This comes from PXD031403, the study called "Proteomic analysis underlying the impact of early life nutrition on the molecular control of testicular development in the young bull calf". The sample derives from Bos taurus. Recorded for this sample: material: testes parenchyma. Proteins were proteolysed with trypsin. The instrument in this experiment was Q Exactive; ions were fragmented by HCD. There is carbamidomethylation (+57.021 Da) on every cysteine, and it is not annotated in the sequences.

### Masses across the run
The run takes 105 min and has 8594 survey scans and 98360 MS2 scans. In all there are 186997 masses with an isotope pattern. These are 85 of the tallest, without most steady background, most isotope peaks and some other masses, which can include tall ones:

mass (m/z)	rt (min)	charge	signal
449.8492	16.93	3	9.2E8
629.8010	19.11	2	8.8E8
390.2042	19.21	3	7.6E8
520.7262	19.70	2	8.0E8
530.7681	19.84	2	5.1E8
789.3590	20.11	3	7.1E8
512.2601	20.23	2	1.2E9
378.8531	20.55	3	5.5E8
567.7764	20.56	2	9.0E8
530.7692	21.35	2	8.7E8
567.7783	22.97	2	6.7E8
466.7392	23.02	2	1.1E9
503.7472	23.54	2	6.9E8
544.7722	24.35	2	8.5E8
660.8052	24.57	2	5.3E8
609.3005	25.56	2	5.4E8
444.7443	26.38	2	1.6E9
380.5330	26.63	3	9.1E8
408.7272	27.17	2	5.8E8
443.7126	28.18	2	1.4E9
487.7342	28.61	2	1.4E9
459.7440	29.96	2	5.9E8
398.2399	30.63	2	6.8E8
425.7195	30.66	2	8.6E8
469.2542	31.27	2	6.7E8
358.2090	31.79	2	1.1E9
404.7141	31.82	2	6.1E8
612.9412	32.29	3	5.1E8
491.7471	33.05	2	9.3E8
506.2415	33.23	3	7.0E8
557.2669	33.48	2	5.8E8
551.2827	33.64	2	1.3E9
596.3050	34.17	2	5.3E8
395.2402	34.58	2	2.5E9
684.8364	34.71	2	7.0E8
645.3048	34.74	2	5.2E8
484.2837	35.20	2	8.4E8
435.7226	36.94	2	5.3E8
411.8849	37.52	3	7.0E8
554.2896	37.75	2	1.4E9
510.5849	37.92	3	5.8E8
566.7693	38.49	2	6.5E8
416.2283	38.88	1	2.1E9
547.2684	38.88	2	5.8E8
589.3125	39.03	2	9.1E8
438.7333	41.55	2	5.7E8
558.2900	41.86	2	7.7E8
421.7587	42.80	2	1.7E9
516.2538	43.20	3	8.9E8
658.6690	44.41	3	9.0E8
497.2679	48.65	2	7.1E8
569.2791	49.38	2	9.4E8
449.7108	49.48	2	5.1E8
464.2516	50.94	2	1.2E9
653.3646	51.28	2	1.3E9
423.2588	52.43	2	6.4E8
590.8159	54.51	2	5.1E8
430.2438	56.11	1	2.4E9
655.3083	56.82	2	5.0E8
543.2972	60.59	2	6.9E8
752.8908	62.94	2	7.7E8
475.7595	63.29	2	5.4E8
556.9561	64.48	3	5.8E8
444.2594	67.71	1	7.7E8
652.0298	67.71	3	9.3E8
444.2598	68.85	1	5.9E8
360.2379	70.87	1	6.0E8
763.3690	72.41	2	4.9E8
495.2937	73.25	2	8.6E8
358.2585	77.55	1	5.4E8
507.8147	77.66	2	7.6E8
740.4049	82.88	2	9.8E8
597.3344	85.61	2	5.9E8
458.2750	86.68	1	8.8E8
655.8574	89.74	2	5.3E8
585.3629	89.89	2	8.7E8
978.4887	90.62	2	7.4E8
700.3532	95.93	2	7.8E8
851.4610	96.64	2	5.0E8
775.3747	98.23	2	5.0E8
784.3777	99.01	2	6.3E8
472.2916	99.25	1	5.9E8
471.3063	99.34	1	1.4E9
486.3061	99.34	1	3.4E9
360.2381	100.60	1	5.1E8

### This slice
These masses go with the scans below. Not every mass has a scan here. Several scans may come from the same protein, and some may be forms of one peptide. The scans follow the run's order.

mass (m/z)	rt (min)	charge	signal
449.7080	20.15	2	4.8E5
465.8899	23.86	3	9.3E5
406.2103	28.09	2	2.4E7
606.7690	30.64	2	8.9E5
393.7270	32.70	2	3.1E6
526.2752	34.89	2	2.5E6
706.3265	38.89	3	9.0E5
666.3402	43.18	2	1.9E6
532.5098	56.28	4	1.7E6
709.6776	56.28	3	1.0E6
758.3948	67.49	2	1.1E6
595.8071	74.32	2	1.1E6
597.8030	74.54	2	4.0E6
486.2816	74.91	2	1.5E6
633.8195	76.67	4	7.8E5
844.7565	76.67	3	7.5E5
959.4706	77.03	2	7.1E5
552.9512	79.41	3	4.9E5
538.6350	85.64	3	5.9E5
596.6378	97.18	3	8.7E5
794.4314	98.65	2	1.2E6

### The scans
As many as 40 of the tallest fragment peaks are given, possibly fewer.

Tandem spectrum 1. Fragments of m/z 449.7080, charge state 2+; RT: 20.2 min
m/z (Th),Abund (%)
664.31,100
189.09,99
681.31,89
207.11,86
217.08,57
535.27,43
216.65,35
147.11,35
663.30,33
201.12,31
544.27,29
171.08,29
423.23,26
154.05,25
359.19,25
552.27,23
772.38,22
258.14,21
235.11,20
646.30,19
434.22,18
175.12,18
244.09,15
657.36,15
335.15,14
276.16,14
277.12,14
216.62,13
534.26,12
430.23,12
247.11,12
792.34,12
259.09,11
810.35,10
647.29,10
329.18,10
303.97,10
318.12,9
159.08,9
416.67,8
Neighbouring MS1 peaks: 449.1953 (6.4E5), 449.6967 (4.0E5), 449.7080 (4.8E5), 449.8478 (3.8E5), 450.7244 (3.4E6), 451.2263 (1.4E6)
Fragment ions:
  175.12 y1 +R
  335.15 y2 +C
  434.22 y3 +V
  535.27 y4 +T
  664.31 y5 +E
  235.11 b2 +AY
  318.12 y2-NH3
  646.30 y5-H2O
  810.35 y6-NH3
  207.11 a2
Call: AYETVCR
Confidence: confident, 99%
From: E3 ubiquitin-protein ligase RNF213 (LOC509283, A0A3Q1LV49)

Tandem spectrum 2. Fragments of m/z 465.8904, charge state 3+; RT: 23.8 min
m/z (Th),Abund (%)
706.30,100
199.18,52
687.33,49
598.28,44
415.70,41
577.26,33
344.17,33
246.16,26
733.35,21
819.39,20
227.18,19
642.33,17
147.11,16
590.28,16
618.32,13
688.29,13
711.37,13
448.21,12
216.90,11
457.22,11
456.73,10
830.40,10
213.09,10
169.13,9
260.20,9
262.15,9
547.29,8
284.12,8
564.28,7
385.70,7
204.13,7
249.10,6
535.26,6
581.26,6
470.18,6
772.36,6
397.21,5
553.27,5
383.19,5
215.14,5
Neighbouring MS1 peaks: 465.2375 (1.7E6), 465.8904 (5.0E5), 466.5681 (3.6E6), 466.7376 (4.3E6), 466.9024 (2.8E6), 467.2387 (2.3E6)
Fragment ions:
  147.11 y1 +K
  397.21 y3 +YS
  772.36 y6 +DM(+15.99)I
  553.27 b6
  535.26 b6-H2O
Call: VHGGTTADM(+15.99)IYSK
Confidence: fairly confident, 90%
From: E3 ubiquitin-protein ligase RNF213 (LOC509283, A0A3Q1LV49)
Probable co-eluting peptide: VPDAVSDAR (2+), giving y2 246.16, b4 383.19, y4 448.21, y6 618.32, y7 733.35, y8 830.40

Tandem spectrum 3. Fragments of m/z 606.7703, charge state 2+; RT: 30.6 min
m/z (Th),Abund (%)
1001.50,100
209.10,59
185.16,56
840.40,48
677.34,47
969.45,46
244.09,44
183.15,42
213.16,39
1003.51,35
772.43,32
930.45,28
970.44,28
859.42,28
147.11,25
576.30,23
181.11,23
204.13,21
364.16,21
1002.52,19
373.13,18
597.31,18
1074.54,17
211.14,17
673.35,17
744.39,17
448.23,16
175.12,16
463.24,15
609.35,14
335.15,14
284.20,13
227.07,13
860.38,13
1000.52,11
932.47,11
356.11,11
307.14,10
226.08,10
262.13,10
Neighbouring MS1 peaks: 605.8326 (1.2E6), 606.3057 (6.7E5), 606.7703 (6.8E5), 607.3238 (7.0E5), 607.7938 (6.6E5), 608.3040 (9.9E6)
Fragment ions:
  175.12 y1 +R
  335.15 y2 +C
  448.23 y3 +I
  576.30 y4 +Q
  677.34 y5 +T
  840.40 y6 +Y
  969.45 y7 +E
  244.09 b2 +DQ
  373.13 b3 +E
  226.08 b2-H2O
  227.07 b2-NH3
  356.11 b3-NH3
  860.38 b7-H2O
Call: DQEYTQICR
Confidence: confident, 99%
From: E3 ubiquitin-protein ligase RNF213 (LOC509283, A0A3Q1LV49)
Probable co-eluting peptide: VLAADAAEQTPK (2+), giving y1 147.11, b2 213.16, b3 284.20, y6 673.35, y7 744.39, y8 859.42, y9 930.45

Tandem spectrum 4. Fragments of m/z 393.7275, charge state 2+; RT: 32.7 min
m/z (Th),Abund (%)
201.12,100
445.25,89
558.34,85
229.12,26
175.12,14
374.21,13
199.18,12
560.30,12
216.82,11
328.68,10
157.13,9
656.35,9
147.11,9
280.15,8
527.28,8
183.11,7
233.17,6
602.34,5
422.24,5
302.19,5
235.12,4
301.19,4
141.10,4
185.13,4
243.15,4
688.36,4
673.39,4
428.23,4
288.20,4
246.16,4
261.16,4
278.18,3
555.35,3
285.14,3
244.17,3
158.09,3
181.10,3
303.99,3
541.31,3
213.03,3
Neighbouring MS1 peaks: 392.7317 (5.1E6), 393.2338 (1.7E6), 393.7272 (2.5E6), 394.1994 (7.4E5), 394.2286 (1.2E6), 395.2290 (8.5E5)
Fragment ions:
  175.12 y1 +R
  246.16 y2 +A
  374.21 y3 +Q
  445.25 y4 +A
  558.34 y5 +L
  229.12 b2 +DL
  158.09 y1-NH3
  428.23 y4-NH3
  201.12 a2
  157.13 internal-LA-CO
  185.13 internal-LA
Call: DLLAQAR
Confidence: tentative, 50%
Could also be: DLIAQAR - tentative, 50%
From: E3 ubiquitin-protein ligase RNF213 (LOC509283, A0A3Q1LV49)

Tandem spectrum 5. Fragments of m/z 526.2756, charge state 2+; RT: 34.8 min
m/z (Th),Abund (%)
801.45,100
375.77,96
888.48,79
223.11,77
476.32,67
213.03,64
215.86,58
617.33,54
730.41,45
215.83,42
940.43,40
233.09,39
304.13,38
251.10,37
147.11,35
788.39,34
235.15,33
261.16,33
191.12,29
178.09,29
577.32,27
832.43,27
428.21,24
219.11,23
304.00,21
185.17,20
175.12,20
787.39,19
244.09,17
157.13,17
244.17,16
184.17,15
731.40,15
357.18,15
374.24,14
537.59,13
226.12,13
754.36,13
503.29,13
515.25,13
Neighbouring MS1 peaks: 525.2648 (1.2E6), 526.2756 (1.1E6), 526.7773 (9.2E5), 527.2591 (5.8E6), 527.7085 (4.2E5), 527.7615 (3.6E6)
Fragment ions:
  147.11 y1 +K
  261.16 y2 +N
  374.24 y3 +I
  503.29 y4 +E
  617.33 y5 +N
  730.41 y6 +I
  801.45 y7 +A
  888.48 y8 +S
  251.10 b2 +YS
  233.09 b2-H2O
  304.13 b3-H2O
  223.11 a2
  244.09 internal-NE
  357.18 internal-INE
  428.21 internal-AINE
Call: YSAINEINK
Confidence: confident, 99%
From: E3 ubiquitin-protein ligase RNF213 (LOC509283, A0A3Q1LV49)

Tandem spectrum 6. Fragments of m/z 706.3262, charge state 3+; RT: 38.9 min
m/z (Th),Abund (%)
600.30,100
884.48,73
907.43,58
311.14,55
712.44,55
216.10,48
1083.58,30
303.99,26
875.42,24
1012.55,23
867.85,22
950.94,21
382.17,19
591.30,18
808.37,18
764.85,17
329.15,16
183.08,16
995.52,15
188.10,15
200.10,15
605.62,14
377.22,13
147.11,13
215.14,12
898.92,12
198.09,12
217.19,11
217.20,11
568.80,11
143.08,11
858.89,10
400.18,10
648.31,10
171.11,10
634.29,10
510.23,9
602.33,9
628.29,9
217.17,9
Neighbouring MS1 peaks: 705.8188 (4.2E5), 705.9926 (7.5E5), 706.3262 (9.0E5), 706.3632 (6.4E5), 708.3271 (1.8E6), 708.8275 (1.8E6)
Fragment ions:
  377.22 y3 +TTR
  764.85 y13²⁺
  808.37 y14²⁺ +S
  858.89 y15²⁺ +T
  907.43 y16²⁺ +P
  950.94 y17²⁺ +S
  634.29 y17³⁺
  216.10 b2 +NT
  400.18 b4 +SP
  875.42 y16-CH4SO²⁺
  898.92 y16-NH3²⁺
  198.09 b2-H2O
  382.17 b4-H2O
  188.10 a2
Call: NTSPTSGPEHDM(+15.99)QILDTTR with an M+1 precursor
Confidence: fairly confident, 85%
Could also be: NTSPTSGP(+15.99)EHDMQILDTTR with an M+1 precursor - doubtful, 5%
From: E3 ubiquitin-protein ligase RNF213 (LOC509283, A0A3Q1LV49)

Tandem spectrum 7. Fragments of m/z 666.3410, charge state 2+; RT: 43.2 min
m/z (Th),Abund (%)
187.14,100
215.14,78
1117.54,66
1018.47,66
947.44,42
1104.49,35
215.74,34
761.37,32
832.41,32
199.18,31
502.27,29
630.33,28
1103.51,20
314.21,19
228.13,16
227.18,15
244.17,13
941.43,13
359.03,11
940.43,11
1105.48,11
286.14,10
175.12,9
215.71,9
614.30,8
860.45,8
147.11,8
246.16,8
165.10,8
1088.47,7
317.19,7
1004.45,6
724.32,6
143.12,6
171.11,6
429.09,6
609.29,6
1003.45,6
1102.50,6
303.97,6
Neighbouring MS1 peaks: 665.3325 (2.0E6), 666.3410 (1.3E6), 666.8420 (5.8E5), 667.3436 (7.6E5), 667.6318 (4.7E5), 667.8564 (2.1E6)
Fragment ions:
  175.12 y1 +R
  246.16 y2 +A
  317.19 y3 +A
  502.27 y5 +GQ
  630.33 y6 +Q
  761.37 y7 +M
  832.41 y8 +A
  947.44 y9 +D
  1018.47 y10 +A
  1117.54 y11 +V
  215.14 b2 +TI
  314.21 b3 +V
  187.14 a2
  143.12 internal-VA-CO
  171.11 internal-VA
  286.14 internal-VAD
Call: TIVADAMQGQAAR
Confidence: confident, 99%
From: E3 ubiquitin-protein ligase RNF213 (LOC509283, A0A3Q1LV49)

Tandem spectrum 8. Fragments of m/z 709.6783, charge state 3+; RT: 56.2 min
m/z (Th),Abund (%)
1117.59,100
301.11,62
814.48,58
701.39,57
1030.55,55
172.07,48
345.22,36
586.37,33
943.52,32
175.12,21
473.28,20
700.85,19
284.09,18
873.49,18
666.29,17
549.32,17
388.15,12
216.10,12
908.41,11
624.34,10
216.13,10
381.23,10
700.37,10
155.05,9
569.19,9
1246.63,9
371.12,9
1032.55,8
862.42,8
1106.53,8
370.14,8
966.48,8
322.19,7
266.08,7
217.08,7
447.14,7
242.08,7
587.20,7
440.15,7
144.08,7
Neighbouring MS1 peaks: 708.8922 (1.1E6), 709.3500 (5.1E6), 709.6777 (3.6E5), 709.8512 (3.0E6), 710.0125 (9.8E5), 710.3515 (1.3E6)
Fragment ions:
  381.23 y3 +PHK
  549.32 y5 +PA
  908.41 y8 +EDD
  322.19 b3 +ALH
  1106.53 b10
Call: ALHPLLEDGCIEDDPAPHK
Confidence: fairly confident, 90%
From: E3 ubiquitin-protein ligase RNF213 (LOC509283, A0A3Q1LV49)

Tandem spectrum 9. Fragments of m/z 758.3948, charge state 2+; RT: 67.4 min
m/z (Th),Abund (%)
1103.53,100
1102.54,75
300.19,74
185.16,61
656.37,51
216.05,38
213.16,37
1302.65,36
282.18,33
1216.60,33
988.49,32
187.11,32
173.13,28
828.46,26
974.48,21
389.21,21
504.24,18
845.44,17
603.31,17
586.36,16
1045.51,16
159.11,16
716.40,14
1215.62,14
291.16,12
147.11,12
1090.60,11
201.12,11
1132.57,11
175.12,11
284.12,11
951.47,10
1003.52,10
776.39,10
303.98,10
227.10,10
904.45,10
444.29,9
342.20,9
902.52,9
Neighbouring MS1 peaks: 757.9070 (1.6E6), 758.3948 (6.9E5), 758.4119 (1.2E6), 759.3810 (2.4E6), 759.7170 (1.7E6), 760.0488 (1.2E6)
Fragment ions:
  175.12 y1 +R
  444.29 y4 +AVV
  656.37 y6 +PD
  828.46 y8 +AT
  988.49 y9 +C
  1103.53 y10 +D
  1216.60 y11 +L
  187.11 b2 +SV
  300.19 b3 +L
  282.18 b3-H2O
  159.11 a2
  284.12 internal-PDA
  342.20 internal-LLD
Call: SVLLDCATPDAVVR
Confidence: confident, 99%
From: E3 ubiquitin-protein ligase RNF213 (LOC509283, A0A3Q1LV49)
Probable co-eluting peptide: LVSIGAEEIVDGNAK (2+), giving y1 147.11, b2 213.16, y4 389.21, y5 504.24, y6 603.31, y7 716.40, y8 845.44, y9 974.48, y10 1045.51, y11 1102.54, y12 1215.62, y13 1302.65

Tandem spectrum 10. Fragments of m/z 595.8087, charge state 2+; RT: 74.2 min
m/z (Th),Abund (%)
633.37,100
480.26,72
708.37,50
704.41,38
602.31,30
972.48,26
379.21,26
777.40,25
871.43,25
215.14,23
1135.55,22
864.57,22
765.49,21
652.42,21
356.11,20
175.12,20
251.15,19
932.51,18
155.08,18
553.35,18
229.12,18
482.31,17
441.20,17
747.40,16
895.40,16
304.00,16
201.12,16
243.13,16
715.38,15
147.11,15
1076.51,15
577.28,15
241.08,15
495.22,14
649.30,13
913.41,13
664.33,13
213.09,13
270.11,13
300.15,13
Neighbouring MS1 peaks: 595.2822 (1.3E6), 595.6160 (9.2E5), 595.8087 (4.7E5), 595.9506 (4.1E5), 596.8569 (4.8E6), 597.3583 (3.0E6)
Fragment ions:
  175.12 y1 +R
  633.37 y5
  704.41 y6 +A
  932.51 y8 +DL
  241.08 b2-H2O
  356.11 b3-H2O
  300.15 internal-DLA
Call: EEDLAPFTLR
Confidence: fairly confident, 90%
From: E3 ubiquitin-protein ligase RNF213 (LOC509283, A0A3Q1LV49)

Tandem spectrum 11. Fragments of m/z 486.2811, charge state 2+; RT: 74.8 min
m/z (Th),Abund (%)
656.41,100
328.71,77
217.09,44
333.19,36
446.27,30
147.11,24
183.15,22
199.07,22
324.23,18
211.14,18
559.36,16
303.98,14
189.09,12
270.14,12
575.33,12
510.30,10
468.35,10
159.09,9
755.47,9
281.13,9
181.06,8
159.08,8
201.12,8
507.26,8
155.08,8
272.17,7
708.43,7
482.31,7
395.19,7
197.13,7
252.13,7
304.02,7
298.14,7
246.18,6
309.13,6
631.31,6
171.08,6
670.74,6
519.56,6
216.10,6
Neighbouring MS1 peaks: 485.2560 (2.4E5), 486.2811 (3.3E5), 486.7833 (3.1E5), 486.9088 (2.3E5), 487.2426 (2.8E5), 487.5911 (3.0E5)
Fragment ions:
  147.11 y1 +K
  333.19 y2 +W
  446.27 y3 +L
  559.36 y4 +I
  656.41 y5 +P
  328.71 y5²⁺
  755.47 y6 +V
  199.07 b2-H2O
  298.14 b3-H2O
  395.19 b4-H2O
  189.09 a2
  183.15 internal-PI-CO
  197.13 internal-VP
  211.14 internal-PI
  324.23 internal-PIL
  510.30 internal-PILW
  159.09 imm(W)
Call: ESVPILWK
Confidence: confident, 99%
From: E3 ubiquitin-protein ligase RNF213 (LOC509283, A0A3Q1LV49)

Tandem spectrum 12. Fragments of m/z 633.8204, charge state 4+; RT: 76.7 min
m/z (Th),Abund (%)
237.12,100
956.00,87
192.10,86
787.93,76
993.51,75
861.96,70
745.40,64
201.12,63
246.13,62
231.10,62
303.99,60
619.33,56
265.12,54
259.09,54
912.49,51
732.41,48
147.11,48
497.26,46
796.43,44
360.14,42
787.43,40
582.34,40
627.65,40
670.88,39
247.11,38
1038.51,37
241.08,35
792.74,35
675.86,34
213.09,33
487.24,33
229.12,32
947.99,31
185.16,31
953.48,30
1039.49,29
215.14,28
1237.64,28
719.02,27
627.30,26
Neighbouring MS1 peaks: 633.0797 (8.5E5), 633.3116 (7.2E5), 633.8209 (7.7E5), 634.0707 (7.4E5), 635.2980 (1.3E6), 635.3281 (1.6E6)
Fragment ions:
  147.11 y1 +K
  582.34 y5
  745.40 y6 +Y
  1237.64 y10
  619.33 y10²⁺
  675.86 y11²⁺ +I
  732.41 y12²⁺ +L
  796.43 y13²⁺ +Q
  861.96 y14²⁺ +M
  912.49 y15²⁺ +T
  956.00 y16²⁺ +S
  265.12 b2 +YT
  787.93 y13-NH3²⁺
  247.11 b2-H2O
  237.12 a2
  201.12 internal-EV-CO
  213.09 internal-TE-H2O
  229.12 internal-EV
  231.10 internal-TE
  241.08 internal-EE-H2O
  259.09 internal-EE
  360.14 internal-TEE
Call: YTEEVSTMQLIHQNIYGHLQK
Confidence: confident, 99%
From: E3 ubiquitin-protein ligase RNF213 (LOC509283, A0A3Q1LV49)

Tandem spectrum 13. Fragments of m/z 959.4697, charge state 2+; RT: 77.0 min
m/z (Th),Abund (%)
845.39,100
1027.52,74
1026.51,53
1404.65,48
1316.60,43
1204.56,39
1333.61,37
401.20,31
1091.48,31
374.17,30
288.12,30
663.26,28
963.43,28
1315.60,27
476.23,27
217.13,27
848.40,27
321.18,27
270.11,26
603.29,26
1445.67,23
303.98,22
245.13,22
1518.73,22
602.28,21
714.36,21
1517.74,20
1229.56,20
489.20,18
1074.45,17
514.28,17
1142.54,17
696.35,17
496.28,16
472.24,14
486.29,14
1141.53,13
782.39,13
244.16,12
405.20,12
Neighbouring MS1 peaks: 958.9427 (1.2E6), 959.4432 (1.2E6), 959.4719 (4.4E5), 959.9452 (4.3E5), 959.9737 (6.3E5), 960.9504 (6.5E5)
Fragment ions:
  405.20 y3 +EEK
  476.23 y4 +A
  848.40 y8
  963.43 y9 +D
  1091.48 y10 +Q
  1204.56 y11 +L
  1333.61 y12 +E
  1404.65 y13 +A
  1517.74 y14 +L
  288.12 b3 +ASE
  401.20 b4 +I
  514.28 b5 +L
  714.36 b7 +AE
  1074.45 y10-NH3
  1315.60 y12-H2O
  270.11 b3-H2O
  496.28 b5-H2O
  696.35 b7-H2O
  486.29 a5
  1316.60 y12-H2O isotope
  1518.73 y14 isotope
Call: ASEILAELQDGSEVAEEK
Confidence: confident, 99%
From: E3 ubiquitin-protein ligase RNF213 (LOC509283, A0A3Q1LV49)
Probable co-eluting peptide: LDPFESSDPFSSSTVSSK (2+), giving y3 321.18, b5 602.28, y8 782.39, y10 1026.51, y11 1141.53

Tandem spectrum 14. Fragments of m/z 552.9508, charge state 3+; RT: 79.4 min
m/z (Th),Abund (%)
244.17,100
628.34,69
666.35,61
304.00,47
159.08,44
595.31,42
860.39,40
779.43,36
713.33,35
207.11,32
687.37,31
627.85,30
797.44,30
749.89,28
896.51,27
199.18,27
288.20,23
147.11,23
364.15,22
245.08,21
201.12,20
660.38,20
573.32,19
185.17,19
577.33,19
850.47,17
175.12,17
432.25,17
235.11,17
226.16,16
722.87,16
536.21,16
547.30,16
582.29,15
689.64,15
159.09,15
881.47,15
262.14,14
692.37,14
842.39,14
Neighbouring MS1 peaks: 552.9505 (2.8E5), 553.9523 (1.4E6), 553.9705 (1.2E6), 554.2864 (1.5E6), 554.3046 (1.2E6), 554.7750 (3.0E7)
Fragment ions:
  175.12 y1 +R
  547.30 y4 +VLC
  660.38 y5 +L
  797.44 y6 +H
  896.51 y7 +V
  577.33 y10²⁺ +ASV
  627.85 y11²⁺ +T
  692.37 y12²⁺ +E
  749.89 y13²⁺ +D
  159.08 b2 +SA
  860.39 b9
  842.39 b9-H2O
Call: SADETASVVHLVLCR
Confidence: confident, 99%
From: E3 ubiquitin-protein ligase RNF213 (LOC509283, A0A3Q1LV49)

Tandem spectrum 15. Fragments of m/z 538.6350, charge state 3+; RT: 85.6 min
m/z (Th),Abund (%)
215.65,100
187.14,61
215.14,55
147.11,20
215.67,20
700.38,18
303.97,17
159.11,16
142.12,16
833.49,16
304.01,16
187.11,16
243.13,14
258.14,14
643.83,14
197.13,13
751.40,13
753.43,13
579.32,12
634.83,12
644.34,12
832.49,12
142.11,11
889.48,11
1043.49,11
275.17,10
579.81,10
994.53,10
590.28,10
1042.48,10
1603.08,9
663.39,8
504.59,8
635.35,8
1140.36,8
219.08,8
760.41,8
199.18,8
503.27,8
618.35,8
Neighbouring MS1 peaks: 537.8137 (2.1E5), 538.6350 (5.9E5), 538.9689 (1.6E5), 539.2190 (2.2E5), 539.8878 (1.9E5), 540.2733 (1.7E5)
Fragment ions:
  147.11 y1 +K
  275.17 y2 +Q
  753.43 y6
  579.32 y9²⁺ +YLQ
  643.83 y10²⁺ +E
  700.38 y11²⁺ +I
  215.14 b2 +IT
  258.14 y2-NH3
  634.83 y10-H2O²⁺
  197.13 b2-H2O
  187.14 a2
Call: ITIEYLQHIVEQK
Confidence: confident, 99%
From: E3 ubiquitin-protein ligase RNF213 (LOC509283, A0A3Q1LV49)

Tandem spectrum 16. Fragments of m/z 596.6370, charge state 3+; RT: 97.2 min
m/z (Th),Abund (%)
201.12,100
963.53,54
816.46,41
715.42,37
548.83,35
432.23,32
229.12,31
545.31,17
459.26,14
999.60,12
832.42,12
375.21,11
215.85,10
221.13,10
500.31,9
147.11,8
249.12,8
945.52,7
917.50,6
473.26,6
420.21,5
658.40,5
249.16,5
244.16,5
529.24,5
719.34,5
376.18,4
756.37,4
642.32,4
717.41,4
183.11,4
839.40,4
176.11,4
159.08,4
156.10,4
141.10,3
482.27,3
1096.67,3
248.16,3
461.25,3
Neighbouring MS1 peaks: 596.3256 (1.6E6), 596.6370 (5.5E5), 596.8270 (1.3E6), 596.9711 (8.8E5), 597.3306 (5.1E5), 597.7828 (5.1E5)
Fragment ions:
  147.11 y1 +K
  461.25 y3 +WQ
  719.34 y5 +EE
  832.42 y6 +L
  529.24 b4
  642.32 b5 +I
  756.37 b6 +N
  839.40 b7-H2O
  420.21 b7-H2O²⁺
Call: HYLDINTVLEEWQK
Confidence: fairly confident, 90%
From: E3 ubiquitin-protein ligase RNF213 (LOC509283, A0A3Q1LV49)
Probable co-eluting peptide: DIFTGLIGPMK (2+), giving b2 229.12, y3 375.21, y4 432.23, y5 545.31, y7 715.42, y8 816.46, y9 963.53

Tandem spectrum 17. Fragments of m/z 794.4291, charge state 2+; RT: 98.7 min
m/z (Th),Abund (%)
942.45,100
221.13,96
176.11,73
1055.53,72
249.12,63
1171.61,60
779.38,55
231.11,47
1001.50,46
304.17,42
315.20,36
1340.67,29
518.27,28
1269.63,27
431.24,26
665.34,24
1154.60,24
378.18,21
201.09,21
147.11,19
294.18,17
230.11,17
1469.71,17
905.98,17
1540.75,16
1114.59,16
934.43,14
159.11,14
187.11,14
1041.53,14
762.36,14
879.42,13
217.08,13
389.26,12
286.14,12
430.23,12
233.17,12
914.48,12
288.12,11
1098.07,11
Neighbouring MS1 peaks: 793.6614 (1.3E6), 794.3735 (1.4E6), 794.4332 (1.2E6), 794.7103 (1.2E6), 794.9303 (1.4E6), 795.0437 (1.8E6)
Fragment ions:
  147.11 y1 +K
  315.20 y3 +PA
  430.23 y4 +D
  914.48 y8
  1001.50 y9 +S
  1114.59 y10 +I
  1171.61 y11 +G
  304.17 b3 +VGF
Call: VGFIGISNWALDPAK
Confidence: confident, 99%
From: E3 ubiquitin-protein ligase RNF213 (LOC509283, A0A3Q1LV49)
Probable co-eluting peptide: FTFTQSEAEADVLYNFSHFK (3+), giving b2 249.12, y2 294.18, y3 431.24, y4 518.27, y5 665.34, y6 779.38, y7 942.45, y8 1055.53, y9 1154.60, y10 1269.63, y11 1340.67, y12 1469.71, y13 1540.75

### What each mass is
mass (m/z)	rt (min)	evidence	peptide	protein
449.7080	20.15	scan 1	AYETVCR	E3 ubiquitin-protein ligase RNF213 (A0A3Q1LV49)
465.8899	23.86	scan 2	VHGGTTADM(+15.99)IYSK	E3 ubiquitin-protein ligase RNF213 (A0A3Q1LV49)
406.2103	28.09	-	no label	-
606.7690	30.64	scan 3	DQEYTQICR	E3 ubiquitin-protein ligase RNF213 (A0A3Q1LV49)
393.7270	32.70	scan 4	DLLAQAR (I or L uncertain)	E3 ubiquitin-protein ligase RNF213 (A0A3Q1LV49)
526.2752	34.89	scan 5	YSAINEINK	E3 ubiquitin-protein ligase RNF213 (A0A3Q1LV49)
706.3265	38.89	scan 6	NTSPTSGPEHDM(+15.99)QILDTTR with an M+1 precursor (site uncertain)	E3 ubiquitin-protein ligase RNF213 (A0A3Q1LV49)
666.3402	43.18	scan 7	TIVADAMQGQAAR	E3 ubiquitin-protein ligase RNF213 (A0A3Q1LV49)
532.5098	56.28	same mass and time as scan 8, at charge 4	ALHPLLEDGCIEDDPAPHK	E3 ubiquitin-protein ligase RNF213 (A0A3Q1LV49)
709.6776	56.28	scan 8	ALHPLLEDGCIEDDPAPHK	E3 ubiquitin-protein ligase RNF213 (A0A3Q1LV49)
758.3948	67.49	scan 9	SVLLDCATPDAVVR	E3 ubiquitin-protein ligase RNF213 (A0A3Q1LV49)
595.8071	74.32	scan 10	EEDLAPFTLR	E3 ubiquitin-protein ligase RNF213 (A0A3Q1LV49)
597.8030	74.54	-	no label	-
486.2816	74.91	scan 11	ESVPILWK	E3 ubiquitin-protein ligase RNF213 (A0A3Q1LV49)
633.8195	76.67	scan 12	YTEEVSTMQLIHQNIYGHLQK	E3 ubiquitin-protein ligase RNF213 (A0A3Q1LV49)
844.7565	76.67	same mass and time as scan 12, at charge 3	YTEEVSTMQLIHQNIYGHLQK	E3 ubiquitin-protein ligase RNF213 (A0A3Q1LV49)
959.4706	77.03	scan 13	ASEILAELQDGSEVAEEK	E3 ubiquitin-protein ligase RNF213 (A0A3Q1LV49)
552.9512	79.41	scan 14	SADETASVVHLVLCR	E3 ubiquitin-protein ligase RNF213 (A0A3Q1LV49)
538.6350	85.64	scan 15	ITIEYLQHIVEQK	E3 ubiquitin-protein ligase RNF213 (A0A3Q1LV49)
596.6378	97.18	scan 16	HYLDINTVLEEWQK	E3 ubiquitin-protein ligase RNF213 (A0A3Q1LV49)
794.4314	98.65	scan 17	VGFIGISNWALDPAK	E3 ubiquitin-protein ligase RNF213 (A0A3Q1LV49)

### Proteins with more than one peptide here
- Scans 1, 2, 3, 4, 5, 6, 7, 8, 9, 10, 11, 12, 13, 14, 15, 16 and 17: 17 peptides of E3 ubiquitin-protein ligase RNF213 (LOC509283, A0A3Q1LV49). These scans cover residues 2327-2336, 2492-2504, 2821-2833, 2900-2918, 2920-2934, 2979-2985, 3049-3069, 3117-3125, 3212-3225, 3296-3309, 3436-3444, 3552-3570, 4270-4287, 4513-4519, 4662-4676, 4771-4783 and 4787-4794 of its 5229 residues.